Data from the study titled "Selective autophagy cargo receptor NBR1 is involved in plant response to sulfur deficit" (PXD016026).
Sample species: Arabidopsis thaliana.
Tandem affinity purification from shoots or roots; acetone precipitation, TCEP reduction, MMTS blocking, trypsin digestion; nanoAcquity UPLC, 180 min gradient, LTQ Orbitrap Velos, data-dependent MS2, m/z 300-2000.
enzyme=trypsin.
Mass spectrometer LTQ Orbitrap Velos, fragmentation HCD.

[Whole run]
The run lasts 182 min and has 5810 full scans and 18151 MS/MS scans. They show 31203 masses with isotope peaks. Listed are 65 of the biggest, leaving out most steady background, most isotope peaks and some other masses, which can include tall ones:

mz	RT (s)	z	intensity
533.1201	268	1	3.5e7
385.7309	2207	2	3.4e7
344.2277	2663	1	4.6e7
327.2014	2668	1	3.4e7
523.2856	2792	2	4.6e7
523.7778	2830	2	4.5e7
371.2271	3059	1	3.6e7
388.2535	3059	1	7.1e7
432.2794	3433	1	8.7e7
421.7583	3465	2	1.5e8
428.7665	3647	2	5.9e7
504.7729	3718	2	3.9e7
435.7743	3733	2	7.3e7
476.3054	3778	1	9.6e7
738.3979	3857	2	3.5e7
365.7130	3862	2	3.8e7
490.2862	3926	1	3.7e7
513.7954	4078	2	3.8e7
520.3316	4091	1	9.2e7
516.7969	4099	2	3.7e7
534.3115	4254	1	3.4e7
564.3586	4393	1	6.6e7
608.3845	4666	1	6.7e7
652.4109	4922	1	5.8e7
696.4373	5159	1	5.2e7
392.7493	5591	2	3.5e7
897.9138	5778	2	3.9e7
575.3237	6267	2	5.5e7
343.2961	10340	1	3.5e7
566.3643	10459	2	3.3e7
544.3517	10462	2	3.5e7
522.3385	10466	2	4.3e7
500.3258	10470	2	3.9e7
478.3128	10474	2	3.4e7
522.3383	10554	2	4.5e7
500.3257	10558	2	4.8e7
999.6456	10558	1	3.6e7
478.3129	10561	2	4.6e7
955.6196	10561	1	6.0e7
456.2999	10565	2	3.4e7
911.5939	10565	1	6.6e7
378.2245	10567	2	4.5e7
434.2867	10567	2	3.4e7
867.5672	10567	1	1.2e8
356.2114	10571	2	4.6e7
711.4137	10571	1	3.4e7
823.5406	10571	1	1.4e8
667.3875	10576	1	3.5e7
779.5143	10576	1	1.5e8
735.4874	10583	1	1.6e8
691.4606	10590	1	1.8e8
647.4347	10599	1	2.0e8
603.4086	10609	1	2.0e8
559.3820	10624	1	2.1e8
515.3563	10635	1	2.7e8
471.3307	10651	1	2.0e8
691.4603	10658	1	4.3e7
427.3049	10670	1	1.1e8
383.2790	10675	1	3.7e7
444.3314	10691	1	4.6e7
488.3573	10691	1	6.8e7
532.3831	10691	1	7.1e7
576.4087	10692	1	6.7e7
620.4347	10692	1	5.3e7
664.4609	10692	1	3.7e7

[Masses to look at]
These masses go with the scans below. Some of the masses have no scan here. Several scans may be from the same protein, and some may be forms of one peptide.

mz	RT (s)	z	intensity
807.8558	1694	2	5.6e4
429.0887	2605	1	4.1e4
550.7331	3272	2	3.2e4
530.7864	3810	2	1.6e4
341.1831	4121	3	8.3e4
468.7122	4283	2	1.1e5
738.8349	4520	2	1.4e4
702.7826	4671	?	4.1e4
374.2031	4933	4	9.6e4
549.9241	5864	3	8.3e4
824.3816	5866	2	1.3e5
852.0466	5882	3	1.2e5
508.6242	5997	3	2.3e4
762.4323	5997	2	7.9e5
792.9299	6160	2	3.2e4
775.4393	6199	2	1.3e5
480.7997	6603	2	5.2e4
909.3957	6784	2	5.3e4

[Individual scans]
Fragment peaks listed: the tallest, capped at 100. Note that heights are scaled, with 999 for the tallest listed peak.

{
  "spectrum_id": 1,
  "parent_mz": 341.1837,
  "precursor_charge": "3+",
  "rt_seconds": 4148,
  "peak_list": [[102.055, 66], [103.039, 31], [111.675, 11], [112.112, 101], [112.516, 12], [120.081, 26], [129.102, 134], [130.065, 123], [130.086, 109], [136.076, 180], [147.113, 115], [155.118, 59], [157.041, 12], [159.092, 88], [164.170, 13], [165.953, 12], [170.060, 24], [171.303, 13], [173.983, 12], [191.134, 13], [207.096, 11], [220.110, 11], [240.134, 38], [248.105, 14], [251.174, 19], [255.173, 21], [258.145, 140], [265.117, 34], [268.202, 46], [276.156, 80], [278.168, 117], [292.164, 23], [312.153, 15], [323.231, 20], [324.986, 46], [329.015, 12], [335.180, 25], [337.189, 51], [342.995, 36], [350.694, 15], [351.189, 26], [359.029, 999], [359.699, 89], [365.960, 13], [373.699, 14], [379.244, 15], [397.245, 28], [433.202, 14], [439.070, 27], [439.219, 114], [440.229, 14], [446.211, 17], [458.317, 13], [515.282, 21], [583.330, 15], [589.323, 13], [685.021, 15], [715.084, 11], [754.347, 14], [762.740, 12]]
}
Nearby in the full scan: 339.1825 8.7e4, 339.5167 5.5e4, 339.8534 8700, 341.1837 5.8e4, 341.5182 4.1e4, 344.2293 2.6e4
Top candidate: (+26)-KLEWYEK
Reliability: medium
Fragment ions: 147.11 is y1 | 276.16 is y2 | 439.22 is y3 | 220.11 is y3^2 | 754.35 is y5 | 155.12 is b1 | 268.20 is b2 | 397.25 is b3 | 583.33 is b4 | 292.16 is b4^2 | 373.70 is b5^2 | 129.10 is y1-H2O | 130.09 is y1-NH3 | 258.15 is y2-H2O | 251.17 is b2-NH3 | 335.18 is p-H2O^3 | 102.06 is Imm-E | 136.08 is Imm-Y | 159.09 is Imm-W

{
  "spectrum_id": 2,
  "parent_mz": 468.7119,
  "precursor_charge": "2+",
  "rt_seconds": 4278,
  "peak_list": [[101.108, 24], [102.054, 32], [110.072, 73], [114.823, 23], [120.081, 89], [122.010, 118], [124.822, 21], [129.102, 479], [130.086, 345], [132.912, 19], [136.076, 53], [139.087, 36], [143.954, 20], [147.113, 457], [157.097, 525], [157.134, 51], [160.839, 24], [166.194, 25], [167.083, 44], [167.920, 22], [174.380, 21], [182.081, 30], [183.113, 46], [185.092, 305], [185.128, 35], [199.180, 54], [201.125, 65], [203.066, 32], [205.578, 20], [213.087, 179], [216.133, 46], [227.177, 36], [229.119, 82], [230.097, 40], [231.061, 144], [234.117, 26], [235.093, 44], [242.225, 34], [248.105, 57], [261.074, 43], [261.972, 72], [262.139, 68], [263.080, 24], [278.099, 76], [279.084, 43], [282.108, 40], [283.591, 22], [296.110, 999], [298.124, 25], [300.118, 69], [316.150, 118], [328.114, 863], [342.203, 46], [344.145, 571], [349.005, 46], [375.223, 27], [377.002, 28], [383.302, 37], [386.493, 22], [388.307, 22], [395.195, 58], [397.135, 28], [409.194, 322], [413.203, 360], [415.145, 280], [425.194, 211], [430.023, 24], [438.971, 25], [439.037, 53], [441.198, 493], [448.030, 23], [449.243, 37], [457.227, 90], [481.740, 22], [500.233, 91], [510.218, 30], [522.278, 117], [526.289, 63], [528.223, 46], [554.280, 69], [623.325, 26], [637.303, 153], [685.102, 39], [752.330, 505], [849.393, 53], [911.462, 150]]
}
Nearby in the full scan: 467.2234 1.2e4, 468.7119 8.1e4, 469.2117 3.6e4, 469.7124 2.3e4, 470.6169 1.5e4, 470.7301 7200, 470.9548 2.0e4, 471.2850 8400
Top candidate: SPDDIIC(mmts)K
Reliability: high
Fragment ions: 147.11 is y1 | 296.11 is y2 | 409.19 is y3 | 522.28 is y4 | 637.30 is y5 | 752.33 is y6 | 849.39 is y7 | 425.19 is y7^2 | 185.09 is b2 | 300.12 is b3 | 415.15 is b4 | 528.22 is b5 | 129.10 is y1-H2O | 130.09 is y1-NH3 | 278.10 is y2-H2O | 279.08 is y2-NH3 | 167.08 is b2-H2O | 282.11 is b3-H2O | 397.14 is b4-H2O | 510.22 is b5-H2O | 157.10 is a2 | 500.23 is a5 | 199.18 is internal II-CO | 201.13 is internal DI-CO | 203.07 is internal DD-CO | 213.09 is internal PD | 227.18 is internal II | 229.12 is internal DI | 231.06 is internal DD | 328.11 is internal PDD | 342.20 is internal DII | 344.15 is internal DDI | 441.20 is internal PDDI | 457.23 is internal DDII | 554.28 is internal PDDII | 101.11 is Imm-K

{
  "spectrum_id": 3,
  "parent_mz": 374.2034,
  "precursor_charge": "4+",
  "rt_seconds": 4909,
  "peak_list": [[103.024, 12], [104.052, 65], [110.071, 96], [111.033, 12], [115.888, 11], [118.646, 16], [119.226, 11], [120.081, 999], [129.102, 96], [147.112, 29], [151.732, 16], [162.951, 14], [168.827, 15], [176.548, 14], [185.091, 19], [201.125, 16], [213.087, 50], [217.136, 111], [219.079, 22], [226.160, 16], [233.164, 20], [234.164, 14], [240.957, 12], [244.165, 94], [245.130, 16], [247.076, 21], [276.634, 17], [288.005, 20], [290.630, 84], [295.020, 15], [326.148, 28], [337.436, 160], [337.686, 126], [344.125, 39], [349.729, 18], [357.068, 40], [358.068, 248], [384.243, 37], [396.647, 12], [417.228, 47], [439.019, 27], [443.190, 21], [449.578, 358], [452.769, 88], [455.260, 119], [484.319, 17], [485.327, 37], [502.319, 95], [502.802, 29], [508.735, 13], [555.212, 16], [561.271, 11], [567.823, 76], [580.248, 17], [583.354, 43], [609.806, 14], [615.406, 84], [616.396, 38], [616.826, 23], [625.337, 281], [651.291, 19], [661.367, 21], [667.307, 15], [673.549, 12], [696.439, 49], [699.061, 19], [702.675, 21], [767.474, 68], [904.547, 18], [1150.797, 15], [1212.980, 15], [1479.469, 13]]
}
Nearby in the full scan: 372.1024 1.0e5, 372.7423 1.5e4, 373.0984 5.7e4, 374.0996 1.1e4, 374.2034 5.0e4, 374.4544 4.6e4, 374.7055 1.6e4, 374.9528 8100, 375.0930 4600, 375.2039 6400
Top candidate: FPDMVHALKPNPK
Reliability: high
Fragment ions: 147.11 is y1 | 244.17 is y2 | 455.26 is y4 | 583.35 is y5 | 696.44 is y6 | 767.47 is y7 | 384.24 is y7^2 | 452.77 is y8^2 | 567.82 is y10^2 | 625.34 is y11^2 | 417.23 is y11^3 | 449.58 is y12^3 | 337.44 is y12^4 | 245.13 is b2 | 129.10 is y1-H2O | 217.14 is a2 | 185.09 is internal PD-CO | 213.09 is internal PD | 219.08 is internal DM-CO | 247.08 is internal DM | 344.13 is internal PDM | 651.29 is internal PDMVHA | 104.05 is Imm-M | 110.07 is Imm-H | 120.08 is Imm-F | 337.69 is y12^4 iso1

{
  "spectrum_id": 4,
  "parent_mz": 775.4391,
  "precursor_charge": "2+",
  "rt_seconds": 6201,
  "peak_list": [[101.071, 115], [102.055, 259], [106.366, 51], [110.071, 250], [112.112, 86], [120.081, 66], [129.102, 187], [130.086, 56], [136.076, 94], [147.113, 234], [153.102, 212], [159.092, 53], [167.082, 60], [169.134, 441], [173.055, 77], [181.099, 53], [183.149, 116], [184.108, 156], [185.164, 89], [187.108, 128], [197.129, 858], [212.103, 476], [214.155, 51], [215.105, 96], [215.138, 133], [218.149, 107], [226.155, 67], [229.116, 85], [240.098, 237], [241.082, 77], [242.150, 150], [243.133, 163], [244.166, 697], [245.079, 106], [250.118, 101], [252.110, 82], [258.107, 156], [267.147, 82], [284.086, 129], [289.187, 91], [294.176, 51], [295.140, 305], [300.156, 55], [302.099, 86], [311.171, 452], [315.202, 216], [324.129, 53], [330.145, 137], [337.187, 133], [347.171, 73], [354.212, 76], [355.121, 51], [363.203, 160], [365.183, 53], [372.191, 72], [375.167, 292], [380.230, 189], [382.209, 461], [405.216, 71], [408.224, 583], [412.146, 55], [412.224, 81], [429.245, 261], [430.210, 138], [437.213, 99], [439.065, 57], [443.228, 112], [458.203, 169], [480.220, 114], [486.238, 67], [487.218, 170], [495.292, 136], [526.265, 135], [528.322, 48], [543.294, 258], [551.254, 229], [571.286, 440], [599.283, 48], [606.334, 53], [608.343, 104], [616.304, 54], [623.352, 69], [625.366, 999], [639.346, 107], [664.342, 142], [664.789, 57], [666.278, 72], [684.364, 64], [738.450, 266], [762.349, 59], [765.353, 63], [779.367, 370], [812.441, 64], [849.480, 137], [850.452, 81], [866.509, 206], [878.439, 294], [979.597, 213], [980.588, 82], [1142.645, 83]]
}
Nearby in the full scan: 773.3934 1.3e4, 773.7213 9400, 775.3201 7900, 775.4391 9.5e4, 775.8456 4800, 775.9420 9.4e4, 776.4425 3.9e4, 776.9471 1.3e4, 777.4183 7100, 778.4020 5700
Top candidate: (+26)-LGPNYLQLPVNAPK
Reliability: fairly high
Fragment ions: 147.11 is y1 | 244.17 is y2 | 315.20 is y3 | 429.25 is y4 | 625.37 is y6 | 738.45 is y7 | 866.51 is y8 | 979.60 is y9 | 1142.65 is y10 | 197.13 is b2 | 408.22 is b4 | 571.29 is b5 | 684.36 is b6 | 129.10 is y1-H2O | 130.09 is y1-NH3 | 226.16 is y2-H2O | 412.22 is y4-NH3 | 608.34 is y6-NH3 | 849.48 is y8-NH3 | 112.11 is a1 | 169.13 is a2 | 380.23 is a4 | 543.29 is a5 | 311.17 is internal PVN | 375.17 is internal PNY | 382.21 is internal PVNA | 616.30 is internal PNYLQ | 101.07 is Imm-Q | 136.08 is Imm-Y

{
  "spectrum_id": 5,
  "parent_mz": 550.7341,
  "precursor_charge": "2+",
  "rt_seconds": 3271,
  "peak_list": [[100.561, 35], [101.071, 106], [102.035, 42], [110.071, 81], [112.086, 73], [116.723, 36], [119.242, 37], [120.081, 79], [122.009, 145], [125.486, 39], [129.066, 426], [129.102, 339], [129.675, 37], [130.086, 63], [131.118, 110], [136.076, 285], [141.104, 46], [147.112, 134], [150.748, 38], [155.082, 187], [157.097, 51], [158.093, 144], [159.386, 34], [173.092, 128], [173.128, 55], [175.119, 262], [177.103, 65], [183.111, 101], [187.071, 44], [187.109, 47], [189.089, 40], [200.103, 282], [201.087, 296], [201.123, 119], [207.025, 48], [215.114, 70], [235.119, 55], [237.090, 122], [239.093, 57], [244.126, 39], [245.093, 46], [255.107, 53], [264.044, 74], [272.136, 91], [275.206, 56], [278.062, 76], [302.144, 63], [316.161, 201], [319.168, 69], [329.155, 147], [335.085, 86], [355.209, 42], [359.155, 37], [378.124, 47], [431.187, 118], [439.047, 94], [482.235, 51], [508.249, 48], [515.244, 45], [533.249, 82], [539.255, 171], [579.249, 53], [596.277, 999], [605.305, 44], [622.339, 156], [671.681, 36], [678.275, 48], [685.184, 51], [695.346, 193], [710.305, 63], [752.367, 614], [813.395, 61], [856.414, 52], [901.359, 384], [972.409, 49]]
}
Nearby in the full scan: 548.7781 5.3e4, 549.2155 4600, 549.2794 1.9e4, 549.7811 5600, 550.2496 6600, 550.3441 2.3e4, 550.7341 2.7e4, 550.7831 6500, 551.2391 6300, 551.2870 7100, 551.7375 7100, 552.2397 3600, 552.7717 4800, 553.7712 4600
Top candidate: AGAC(mmts)GVGGYGSR
Reliability: high
Fragment ions: 175.12 is y1 | 319.17 is y3 | 482.24 is y4 | 539.26 is y5 | 596.28 is y6 | 695.35 is y7 | 752.37 is y8 | 901.36 is y9 | 972.41 is y10 | 129.07 is b2 | 200.10 is b3 | 158.09 is y1-NH3 | 302.14 is y3-NH3 | 579.25 is y6-NH3 | 101.07 is a2 | 129.10 is internal GV-CO | 157.10 is internal GV | 207.03 is internal C(mmts)G | 278.06 is internal GAC(mmts) | 335.09 is internal GAC(mmts)G | 112.09 is Imm-R-NH3 | 136.08 is Imm-Y

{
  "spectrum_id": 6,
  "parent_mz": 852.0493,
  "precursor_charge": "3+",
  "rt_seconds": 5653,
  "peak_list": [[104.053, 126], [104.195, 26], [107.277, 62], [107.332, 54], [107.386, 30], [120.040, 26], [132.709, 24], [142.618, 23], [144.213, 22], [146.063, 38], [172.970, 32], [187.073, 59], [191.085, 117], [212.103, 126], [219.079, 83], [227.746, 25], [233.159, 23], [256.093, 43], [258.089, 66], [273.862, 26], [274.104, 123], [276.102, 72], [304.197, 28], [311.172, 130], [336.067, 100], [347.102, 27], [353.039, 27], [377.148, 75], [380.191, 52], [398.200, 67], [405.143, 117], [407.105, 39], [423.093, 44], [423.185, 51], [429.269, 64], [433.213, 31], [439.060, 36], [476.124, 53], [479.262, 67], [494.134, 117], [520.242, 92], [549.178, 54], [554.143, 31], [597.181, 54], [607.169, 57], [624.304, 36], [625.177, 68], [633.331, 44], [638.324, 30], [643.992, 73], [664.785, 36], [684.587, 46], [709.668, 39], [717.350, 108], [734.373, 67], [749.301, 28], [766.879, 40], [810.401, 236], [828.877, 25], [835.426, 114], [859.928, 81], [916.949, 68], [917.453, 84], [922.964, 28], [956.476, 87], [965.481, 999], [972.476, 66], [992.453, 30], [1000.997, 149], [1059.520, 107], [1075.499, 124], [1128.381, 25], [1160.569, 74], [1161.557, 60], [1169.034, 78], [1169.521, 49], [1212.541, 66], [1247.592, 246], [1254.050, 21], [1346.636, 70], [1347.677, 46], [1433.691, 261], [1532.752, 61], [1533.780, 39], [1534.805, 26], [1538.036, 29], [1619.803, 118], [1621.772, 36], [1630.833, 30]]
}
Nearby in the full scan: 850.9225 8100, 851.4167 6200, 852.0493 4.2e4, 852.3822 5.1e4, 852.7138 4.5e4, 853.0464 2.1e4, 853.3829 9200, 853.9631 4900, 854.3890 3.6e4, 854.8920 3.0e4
Top candidate: MSGEC(mmts)APNVSVSVSTSHTTISGGGSR
Reliability: high
Fragment ions: 433.21 is y5 | 520.24 is y6 | 633.33 is y7 | 734.37 is y8 | 835.43 is y9 | 972.48 is y10 | 1059.52 is y11 | 1160.57 is y12 | 1247.59 is y13 | 624.30 is y13^2 | 1433.69 is y15 | 717.35 is y15^2 | 1532.75 is y16 | 766.88 is y16^2 | 1619.80 is y17 | 810.40 is y17^2 | 859.93 is y18^2 | 916.95 is y19^2 | 965.48 is y20^2 | 1001.00 is y21^2 | 1075.50 is y22^2 | 219.08 is b2 | 276.10 is b3 | 405.14 is b4 | 554.14 is b5 | 625.18 is b6 | 956.48 is y20-H2O^2 | 258.09 is b3-H2O | 607.17 is b6-H2O | 191.09 is a2 | 377.15 is a4 | 597.18 is a6 | 187.07 is internal GE | 212.10 is internal PN | 256.09 is internal SGE-H2O | 274.10 is internal SGE | 311.17 is internal PNV | 336.07 is internal GEC(mmts) | 398.20 is internal PNVS | 407.11 is internal GEC(mmts)A | 104.05 is Imm-M | 917.45 is y19^2 iso1

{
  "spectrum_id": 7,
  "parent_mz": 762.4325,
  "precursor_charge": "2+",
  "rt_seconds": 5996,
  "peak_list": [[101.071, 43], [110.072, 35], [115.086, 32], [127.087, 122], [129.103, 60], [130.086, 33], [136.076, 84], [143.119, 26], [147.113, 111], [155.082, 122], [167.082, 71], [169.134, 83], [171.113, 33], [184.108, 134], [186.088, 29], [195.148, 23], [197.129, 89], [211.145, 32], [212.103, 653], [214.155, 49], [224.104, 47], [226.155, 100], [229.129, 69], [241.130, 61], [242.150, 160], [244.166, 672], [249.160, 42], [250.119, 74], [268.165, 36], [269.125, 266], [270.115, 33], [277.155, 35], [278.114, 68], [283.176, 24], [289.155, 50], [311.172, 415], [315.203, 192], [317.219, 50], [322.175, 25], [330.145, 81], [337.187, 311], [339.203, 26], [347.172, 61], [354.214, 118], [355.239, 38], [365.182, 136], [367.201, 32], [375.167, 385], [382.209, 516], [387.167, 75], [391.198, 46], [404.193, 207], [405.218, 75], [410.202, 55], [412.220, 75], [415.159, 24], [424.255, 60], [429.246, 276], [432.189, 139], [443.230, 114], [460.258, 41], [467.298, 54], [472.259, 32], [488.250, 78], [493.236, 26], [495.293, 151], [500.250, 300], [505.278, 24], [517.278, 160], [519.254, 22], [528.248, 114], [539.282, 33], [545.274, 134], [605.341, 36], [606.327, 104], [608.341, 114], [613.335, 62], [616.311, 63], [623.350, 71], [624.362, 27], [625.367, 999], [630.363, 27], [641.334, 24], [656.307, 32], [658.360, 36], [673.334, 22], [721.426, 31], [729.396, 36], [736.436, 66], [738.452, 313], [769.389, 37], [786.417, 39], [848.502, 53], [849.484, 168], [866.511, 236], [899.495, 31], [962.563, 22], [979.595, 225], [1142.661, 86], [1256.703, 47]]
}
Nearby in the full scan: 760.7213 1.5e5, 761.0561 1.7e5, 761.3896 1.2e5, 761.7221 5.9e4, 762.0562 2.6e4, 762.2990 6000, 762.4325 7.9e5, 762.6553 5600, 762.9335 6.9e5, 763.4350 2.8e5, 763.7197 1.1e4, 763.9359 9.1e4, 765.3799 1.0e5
Against scan 4, the neutral mass is about 26.01 Da lighter. Shared peaks include that scan's y2, y3, y4, y6, y7, y8, y9 and y10. Moved by the same mass: that scan's b2 to 171.11, b4 to 382.21, b5 to 545.27, b6 to 658.36.
Top candidate: LGPNYLQLPVNAPK
Reliability: high
Fragment ions: 147.11 is y1 | 244.17 is y2 | 315.20 is y3 | 429.25 is y4 | 625.37 is y6 | 738.45 is y7 | 866.51 is y8 | 979.60 is y9 | 1142.66 is y10 | 1256.70 is y11 | 171.11 is b2 | 268.17 is b3 | 382.21 is b4 | 545.27 is b5 | 658.36 is b6 | 786.42 is b7 | 899.50 is b8 | 129.10 is y1-H2O | 130.09 is y1-NH3 | 226.16 is y2-H2O | 412.22 is y4-NH3 | 608.34 is y6-NH3 | 721.43 is y7-NH3 | 849.48 is y8-NH3 | 962.56 is y9-NH3 | 365.18 is b4-NH3 | 528.25 is b5-NH3 | 641.33 is b6-NH3 | 769.39 is b7-NH3 | 143.12 is a2 | 354.21 is a4 | 517.28 is a5 | 630.36 is a6 | 127.09 is internal GP-CO | 155.08 is internal GP | 169.13 is internal PV-CO | 184.11 is internal PN-CO | 186.09 is internal NA | 197.13 is internal PV | 211.15 is internal LP | 212.10 is internal PN | 214.16 is internal LQ-CO | 242.15 is internal LQ | 249.16 is internal YL-CO | 250.12 is internal NY-CO | 269.13 is internal GPN | 277.16 is internal YL | 278.11 is internal NY | 311.17 is internal PVN | 339.20 is internal QLP | 375.17 is internal PNY | 391.20 is internal NYL | 424.26 is internal LPVN | 432.19 is internal GPNY | 488.25 is internal PNYL | 519.25 is internal NYLQ | 616.31 is internal PNYLQ | 729.40 is internal PNYLQL | 101.07 is Imm-Q | 136.08 is Imm-Y

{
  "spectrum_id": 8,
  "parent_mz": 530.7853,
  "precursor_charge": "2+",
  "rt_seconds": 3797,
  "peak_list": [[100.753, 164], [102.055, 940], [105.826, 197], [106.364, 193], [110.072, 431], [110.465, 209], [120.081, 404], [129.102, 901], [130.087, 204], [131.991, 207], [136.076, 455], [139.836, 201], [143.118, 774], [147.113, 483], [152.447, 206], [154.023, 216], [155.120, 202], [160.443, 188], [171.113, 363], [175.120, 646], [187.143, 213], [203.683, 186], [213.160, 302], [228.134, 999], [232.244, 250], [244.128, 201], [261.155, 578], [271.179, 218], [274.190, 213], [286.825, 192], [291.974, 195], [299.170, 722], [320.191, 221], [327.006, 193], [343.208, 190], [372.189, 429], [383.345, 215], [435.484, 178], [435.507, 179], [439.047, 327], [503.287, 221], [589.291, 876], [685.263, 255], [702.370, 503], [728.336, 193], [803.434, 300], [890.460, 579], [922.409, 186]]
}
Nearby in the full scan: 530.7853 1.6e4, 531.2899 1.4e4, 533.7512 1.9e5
Top candidate: GLSTIGEEVR
Reliability: fairly high
Fragment ions: 175.12 is y1 | 274.19 is y2 | 589.29 is y5 | 702.37 is y6 | 803.43 is y7 | 890.46 is y8 | 171.11 is b2 | 143.12 is a2 | 102.06 is Imm-E

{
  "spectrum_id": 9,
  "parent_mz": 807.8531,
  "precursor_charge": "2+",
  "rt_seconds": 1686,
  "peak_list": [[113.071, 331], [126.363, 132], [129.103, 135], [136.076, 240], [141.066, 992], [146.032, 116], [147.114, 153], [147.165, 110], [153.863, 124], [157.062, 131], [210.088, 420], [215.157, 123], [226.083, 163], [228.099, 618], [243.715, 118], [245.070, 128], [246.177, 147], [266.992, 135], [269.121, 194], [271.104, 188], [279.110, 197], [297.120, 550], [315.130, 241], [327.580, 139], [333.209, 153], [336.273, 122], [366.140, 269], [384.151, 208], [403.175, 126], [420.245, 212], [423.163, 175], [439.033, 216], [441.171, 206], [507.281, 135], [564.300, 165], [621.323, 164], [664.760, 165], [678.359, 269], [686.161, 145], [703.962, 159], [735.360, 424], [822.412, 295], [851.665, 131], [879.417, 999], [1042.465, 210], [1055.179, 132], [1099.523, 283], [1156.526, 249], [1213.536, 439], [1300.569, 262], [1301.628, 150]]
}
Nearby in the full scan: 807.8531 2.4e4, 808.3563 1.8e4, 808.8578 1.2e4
Top candidate: (+26)-GGSSSGGGYGSGGGGSSSVK
Reliability: fairly high
Fragment ions: 147.11 is y1 | 246.18 is y2 | 333.21 is y3 | 420.25 is y4 | 507.28 is y5 | 564.30 is y6 | 621.32 is y7 | 735.36 is y9 | 879.42 is y11 | 1042.47 is y12 | 1099.52 is y13 | 1156.53 is y14 | 1213.54 is y15 | 1300.57 is y16 | 141.07 is b2 | 228.10 is b3 | 315.13 is b4 | 129.10 is y1-H2O | 210.09 is b3-H2O | 297.12 is b4-H2O | 384.15 is b5-H2O | 441.17 is b6-H2O | 113.07 is a2 | 136.08 is Imm-Y

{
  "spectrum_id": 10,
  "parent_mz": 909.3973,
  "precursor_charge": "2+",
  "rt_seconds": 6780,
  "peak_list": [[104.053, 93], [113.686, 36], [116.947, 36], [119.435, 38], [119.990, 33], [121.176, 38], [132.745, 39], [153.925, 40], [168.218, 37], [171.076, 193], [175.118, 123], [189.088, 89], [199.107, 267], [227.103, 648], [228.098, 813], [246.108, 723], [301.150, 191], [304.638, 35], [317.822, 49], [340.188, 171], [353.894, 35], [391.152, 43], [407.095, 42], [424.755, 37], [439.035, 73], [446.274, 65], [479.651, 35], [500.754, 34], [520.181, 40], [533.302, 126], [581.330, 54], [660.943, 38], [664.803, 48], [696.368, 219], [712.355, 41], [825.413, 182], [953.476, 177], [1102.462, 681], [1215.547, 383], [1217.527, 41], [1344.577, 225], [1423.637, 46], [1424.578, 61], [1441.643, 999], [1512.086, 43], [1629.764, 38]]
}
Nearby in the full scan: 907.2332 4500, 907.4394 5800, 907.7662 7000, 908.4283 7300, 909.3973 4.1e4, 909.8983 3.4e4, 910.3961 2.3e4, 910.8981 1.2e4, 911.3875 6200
Top candidate: TSGMPEIC(mmts)QEYSGTLR
Reliability: high
Fragment ions: 175.12 is y1 | 446.27 is y4 | 533.30 is y5 | 696.37 is y6 | 825.41 is y7 | 953.48 is y8 | 1102.46 is y9 | 1215.55 is y10 | 1344.58 is y11 | 1441.64 is y12 | 189.09 is b2 | 246.11 is b3 | 1423.64 is y12-H2O | 171.08 is b2-H2O | 228.10 is b3-H2O | 199.11 is internal PE-CO | 227.10 is internal PE | 340.19 is internal PEI | 104.05 is Imm-M

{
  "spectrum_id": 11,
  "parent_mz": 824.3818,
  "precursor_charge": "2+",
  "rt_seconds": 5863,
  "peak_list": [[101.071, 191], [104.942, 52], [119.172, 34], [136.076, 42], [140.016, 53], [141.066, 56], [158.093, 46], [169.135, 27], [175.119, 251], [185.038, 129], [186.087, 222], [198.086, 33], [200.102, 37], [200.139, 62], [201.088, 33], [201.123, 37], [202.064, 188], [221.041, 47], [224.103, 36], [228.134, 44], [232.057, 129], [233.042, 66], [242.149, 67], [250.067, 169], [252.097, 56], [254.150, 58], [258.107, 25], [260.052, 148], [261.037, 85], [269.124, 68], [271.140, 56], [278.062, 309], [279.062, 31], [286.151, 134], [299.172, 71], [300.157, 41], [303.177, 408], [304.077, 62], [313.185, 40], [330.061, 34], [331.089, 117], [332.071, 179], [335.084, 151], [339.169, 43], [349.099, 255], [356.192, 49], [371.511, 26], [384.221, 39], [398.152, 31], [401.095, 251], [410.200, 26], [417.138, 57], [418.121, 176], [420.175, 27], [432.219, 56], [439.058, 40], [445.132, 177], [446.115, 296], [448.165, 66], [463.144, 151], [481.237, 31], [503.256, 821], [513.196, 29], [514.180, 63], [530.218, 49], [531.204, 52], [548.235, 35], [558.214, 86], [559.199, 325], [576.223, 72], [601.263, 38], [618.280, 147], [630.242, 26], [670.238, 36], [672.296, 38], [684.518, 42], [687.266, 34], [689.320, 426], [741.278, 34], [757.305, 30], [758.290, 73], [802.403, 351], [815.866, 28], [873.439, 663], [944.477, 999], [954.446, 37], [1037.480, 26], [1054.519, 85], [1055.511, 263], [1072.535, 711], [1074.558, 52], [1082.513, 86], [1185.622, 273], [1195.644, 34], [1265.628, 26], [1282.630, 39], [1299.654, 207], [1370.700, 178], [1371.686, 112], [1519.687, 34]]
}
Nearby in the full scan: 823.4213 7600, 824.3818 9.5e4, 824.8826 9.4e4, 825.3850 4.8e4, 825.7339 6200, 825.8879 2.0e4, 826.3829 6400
Top candidate: QC(mmts)ANLQAAIADAEQR
Reliability: high
Fragment ions: 175.12 is y1 | 303.18 is y2 | 432.22 is y3 | 503.26 is y4 | 618.28 is y5 | 689.32 is y6 | 802.40 is y7 | 873.44 is y8 | 944.48 is y9 | 1072.54 is y10 | 1185.62 is y11 | 1299.65 is y12 | 1370.70 is y13 | 1519.69 is y14 | 278.06 is b2 | 349.10 is b3 | 463.14 is b4 | 576.22 is b5 | 158.09 is y1-NH3 | 286.15 is y2-NH3 | 672.30 is y6-NH3 | 1054.52 is y10-H2O | 1055.51 is y10-NH3 | 1282.63 is y12-NH3 | 260.05 is b2-H2O | 261.04 is b2-NH3 | 331.09 is b3-H2O | 332.07 is b3-NH3 | 445.13 is b4-H2O | 446.12 is b4-NH3 | 558.21 is b5-H2O | 559.20 is b5-NH3 | 757.31 is b7-H2O | 758.29 is b7-NH3 | 101.07 is a1 | 250.07 is a2 | 548.24 is a5 | 815.87 is p-NH3^2 | 186.09 is internal AN | 200.10 is internal QA | 200.14 is internal NL-CO | 201.09 is internal AE | 221.04 is internal C(mmts)A | 228.13 is internal NL | 242.15 is internal LQ | 258.11 is internal EQ | 271.14 is internal QAA | 299.17 is internal ANL | 300.16 is internal IAD | 313.19 is internal LQA | 335.08 is internal C(mmts)AN | 356.19 is internal NLQ | 384.22 is internal LQAA | 448.17 is internal C(mmts)ANL

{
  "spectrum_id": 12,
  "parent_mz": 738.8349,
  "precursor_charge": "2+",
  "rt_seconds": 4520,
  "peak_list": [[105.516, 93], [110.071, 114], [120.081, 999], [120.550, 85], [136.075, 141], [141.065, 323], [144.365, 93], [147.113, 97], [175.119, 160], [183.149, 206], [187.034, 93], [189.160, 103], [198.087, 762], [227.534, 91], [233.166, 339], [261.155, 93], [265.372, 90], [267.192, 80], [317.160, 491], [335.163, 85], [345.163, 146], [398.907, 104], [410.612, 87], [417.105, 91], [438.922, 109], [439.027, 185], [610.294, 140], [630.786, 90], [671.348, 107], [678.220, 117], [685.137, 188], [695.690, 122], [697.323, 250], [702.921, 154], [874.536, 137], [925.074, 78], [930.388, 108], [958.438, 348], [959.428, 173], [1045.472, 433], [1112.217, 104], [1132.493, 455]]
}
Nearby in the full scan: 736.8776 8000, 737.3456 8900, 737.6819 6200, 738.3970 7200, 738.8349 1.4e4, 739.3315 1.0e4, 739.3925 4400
Top candidate: no peptide assigned

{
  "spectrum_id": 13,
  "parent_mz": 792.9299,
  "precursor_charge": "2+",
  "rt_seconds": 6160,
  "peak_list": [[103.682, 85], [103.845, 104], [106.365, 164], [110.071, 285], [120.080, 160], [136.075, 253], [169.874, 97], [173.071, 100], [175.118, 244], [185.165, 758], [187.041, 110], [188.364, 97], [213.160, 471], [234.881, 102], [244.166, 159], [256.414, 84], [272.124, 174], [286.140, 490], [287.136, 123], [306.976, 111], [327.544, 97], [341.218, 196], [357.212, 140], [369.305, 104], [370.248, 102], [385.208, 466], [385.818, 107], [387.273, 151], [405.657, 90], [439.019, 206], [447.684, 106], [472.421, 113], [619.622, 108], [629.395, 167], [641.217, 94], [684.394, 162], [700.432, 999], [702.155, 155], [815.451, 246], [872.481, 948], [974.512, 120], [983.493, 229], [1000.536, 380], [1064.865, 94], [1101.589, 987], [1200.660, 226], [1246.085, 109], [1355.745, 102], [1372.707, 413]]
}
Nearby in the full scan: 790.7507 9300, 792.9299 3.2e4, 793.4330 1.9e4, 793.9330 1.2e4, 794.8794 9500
Top candidate: VLGDVTQGN(deam)ALEVLR
Reliability: high
Fragment ions: 175.12 is y1 | 387.27 is y3 | 629.40 is y5 | 700.43 is y6 | 815.45 is y7 | 872.48 is y8 | 1000.54 is y9 | 1101.59 is y10 | 1200.66 is y11 | 1372.71 is y13 | 213.16 is b2 | 385.21 is b4 | 370.25 is y3-NH3 | 185.17 is a2 | 357.21 is a4 | 272.12 is internal GDV | 286.14 is internal LGD | 287.14 is internal TQG

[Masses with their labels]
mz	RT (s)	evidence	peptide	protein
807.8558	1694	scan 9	(+26)-GGSSSGGGYGSGGGGSSSVK	-
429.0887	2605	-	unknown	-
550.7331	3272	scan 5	AGAC(mmts)GVGGYGSR	-
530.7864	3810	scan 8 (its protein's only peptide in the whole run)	GLSTIGEEVR	At3g13930 (or a close relative) (rests on one peptide)
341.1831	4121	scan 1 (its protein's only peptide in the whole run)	(+26)-KLEWYEK (uncertain)	At5g66470, if the peptide is right (rests on one peptide)
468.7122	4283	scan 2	SPDDIIC(mmts)K	MLP328
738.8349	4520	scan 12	unknown	-
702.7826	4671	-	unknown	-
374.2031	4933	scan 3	FPDMVHALKPNPK	CAT2 (or a close relative)
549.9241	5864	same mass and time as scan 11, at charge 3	QC(mmts)ANLQAAIADAEQR	-
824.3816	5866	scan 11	QC(mmts)ANLQAAIADAEQR	-
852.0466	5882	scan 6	MSGEC(mmts)APNVSVSVSTSHTTISGGGSR	-
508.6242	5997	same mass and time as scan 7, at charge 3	LGPNYLQLPVNAPK	CAT2 (or a close relative)
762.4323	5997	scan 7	LGPNYLQLPVNAPK	CAT2 (or a close relative)
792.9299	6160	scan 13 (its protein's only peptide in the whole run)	VLGDVTQGN(deam)ALEVLR	GMP synthase [glutamine-hydrolyzing] (Q9CAD1) (rests on one peptide)
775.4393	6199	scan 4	(+26)-LGPNYLQLPVNAPK	CAT2 (or a close relative)
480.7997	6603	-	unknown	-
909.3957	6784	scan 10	TSGMPEIC(mmts)QEYSGTLR	-

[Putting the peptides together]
- Scans 3, 4 and 7: 2 peptides of Catalase-2 (CAT2, P25819). These scans cover residues 151-163 and 356-369 of its 492 residues. Each could also come from a close relative.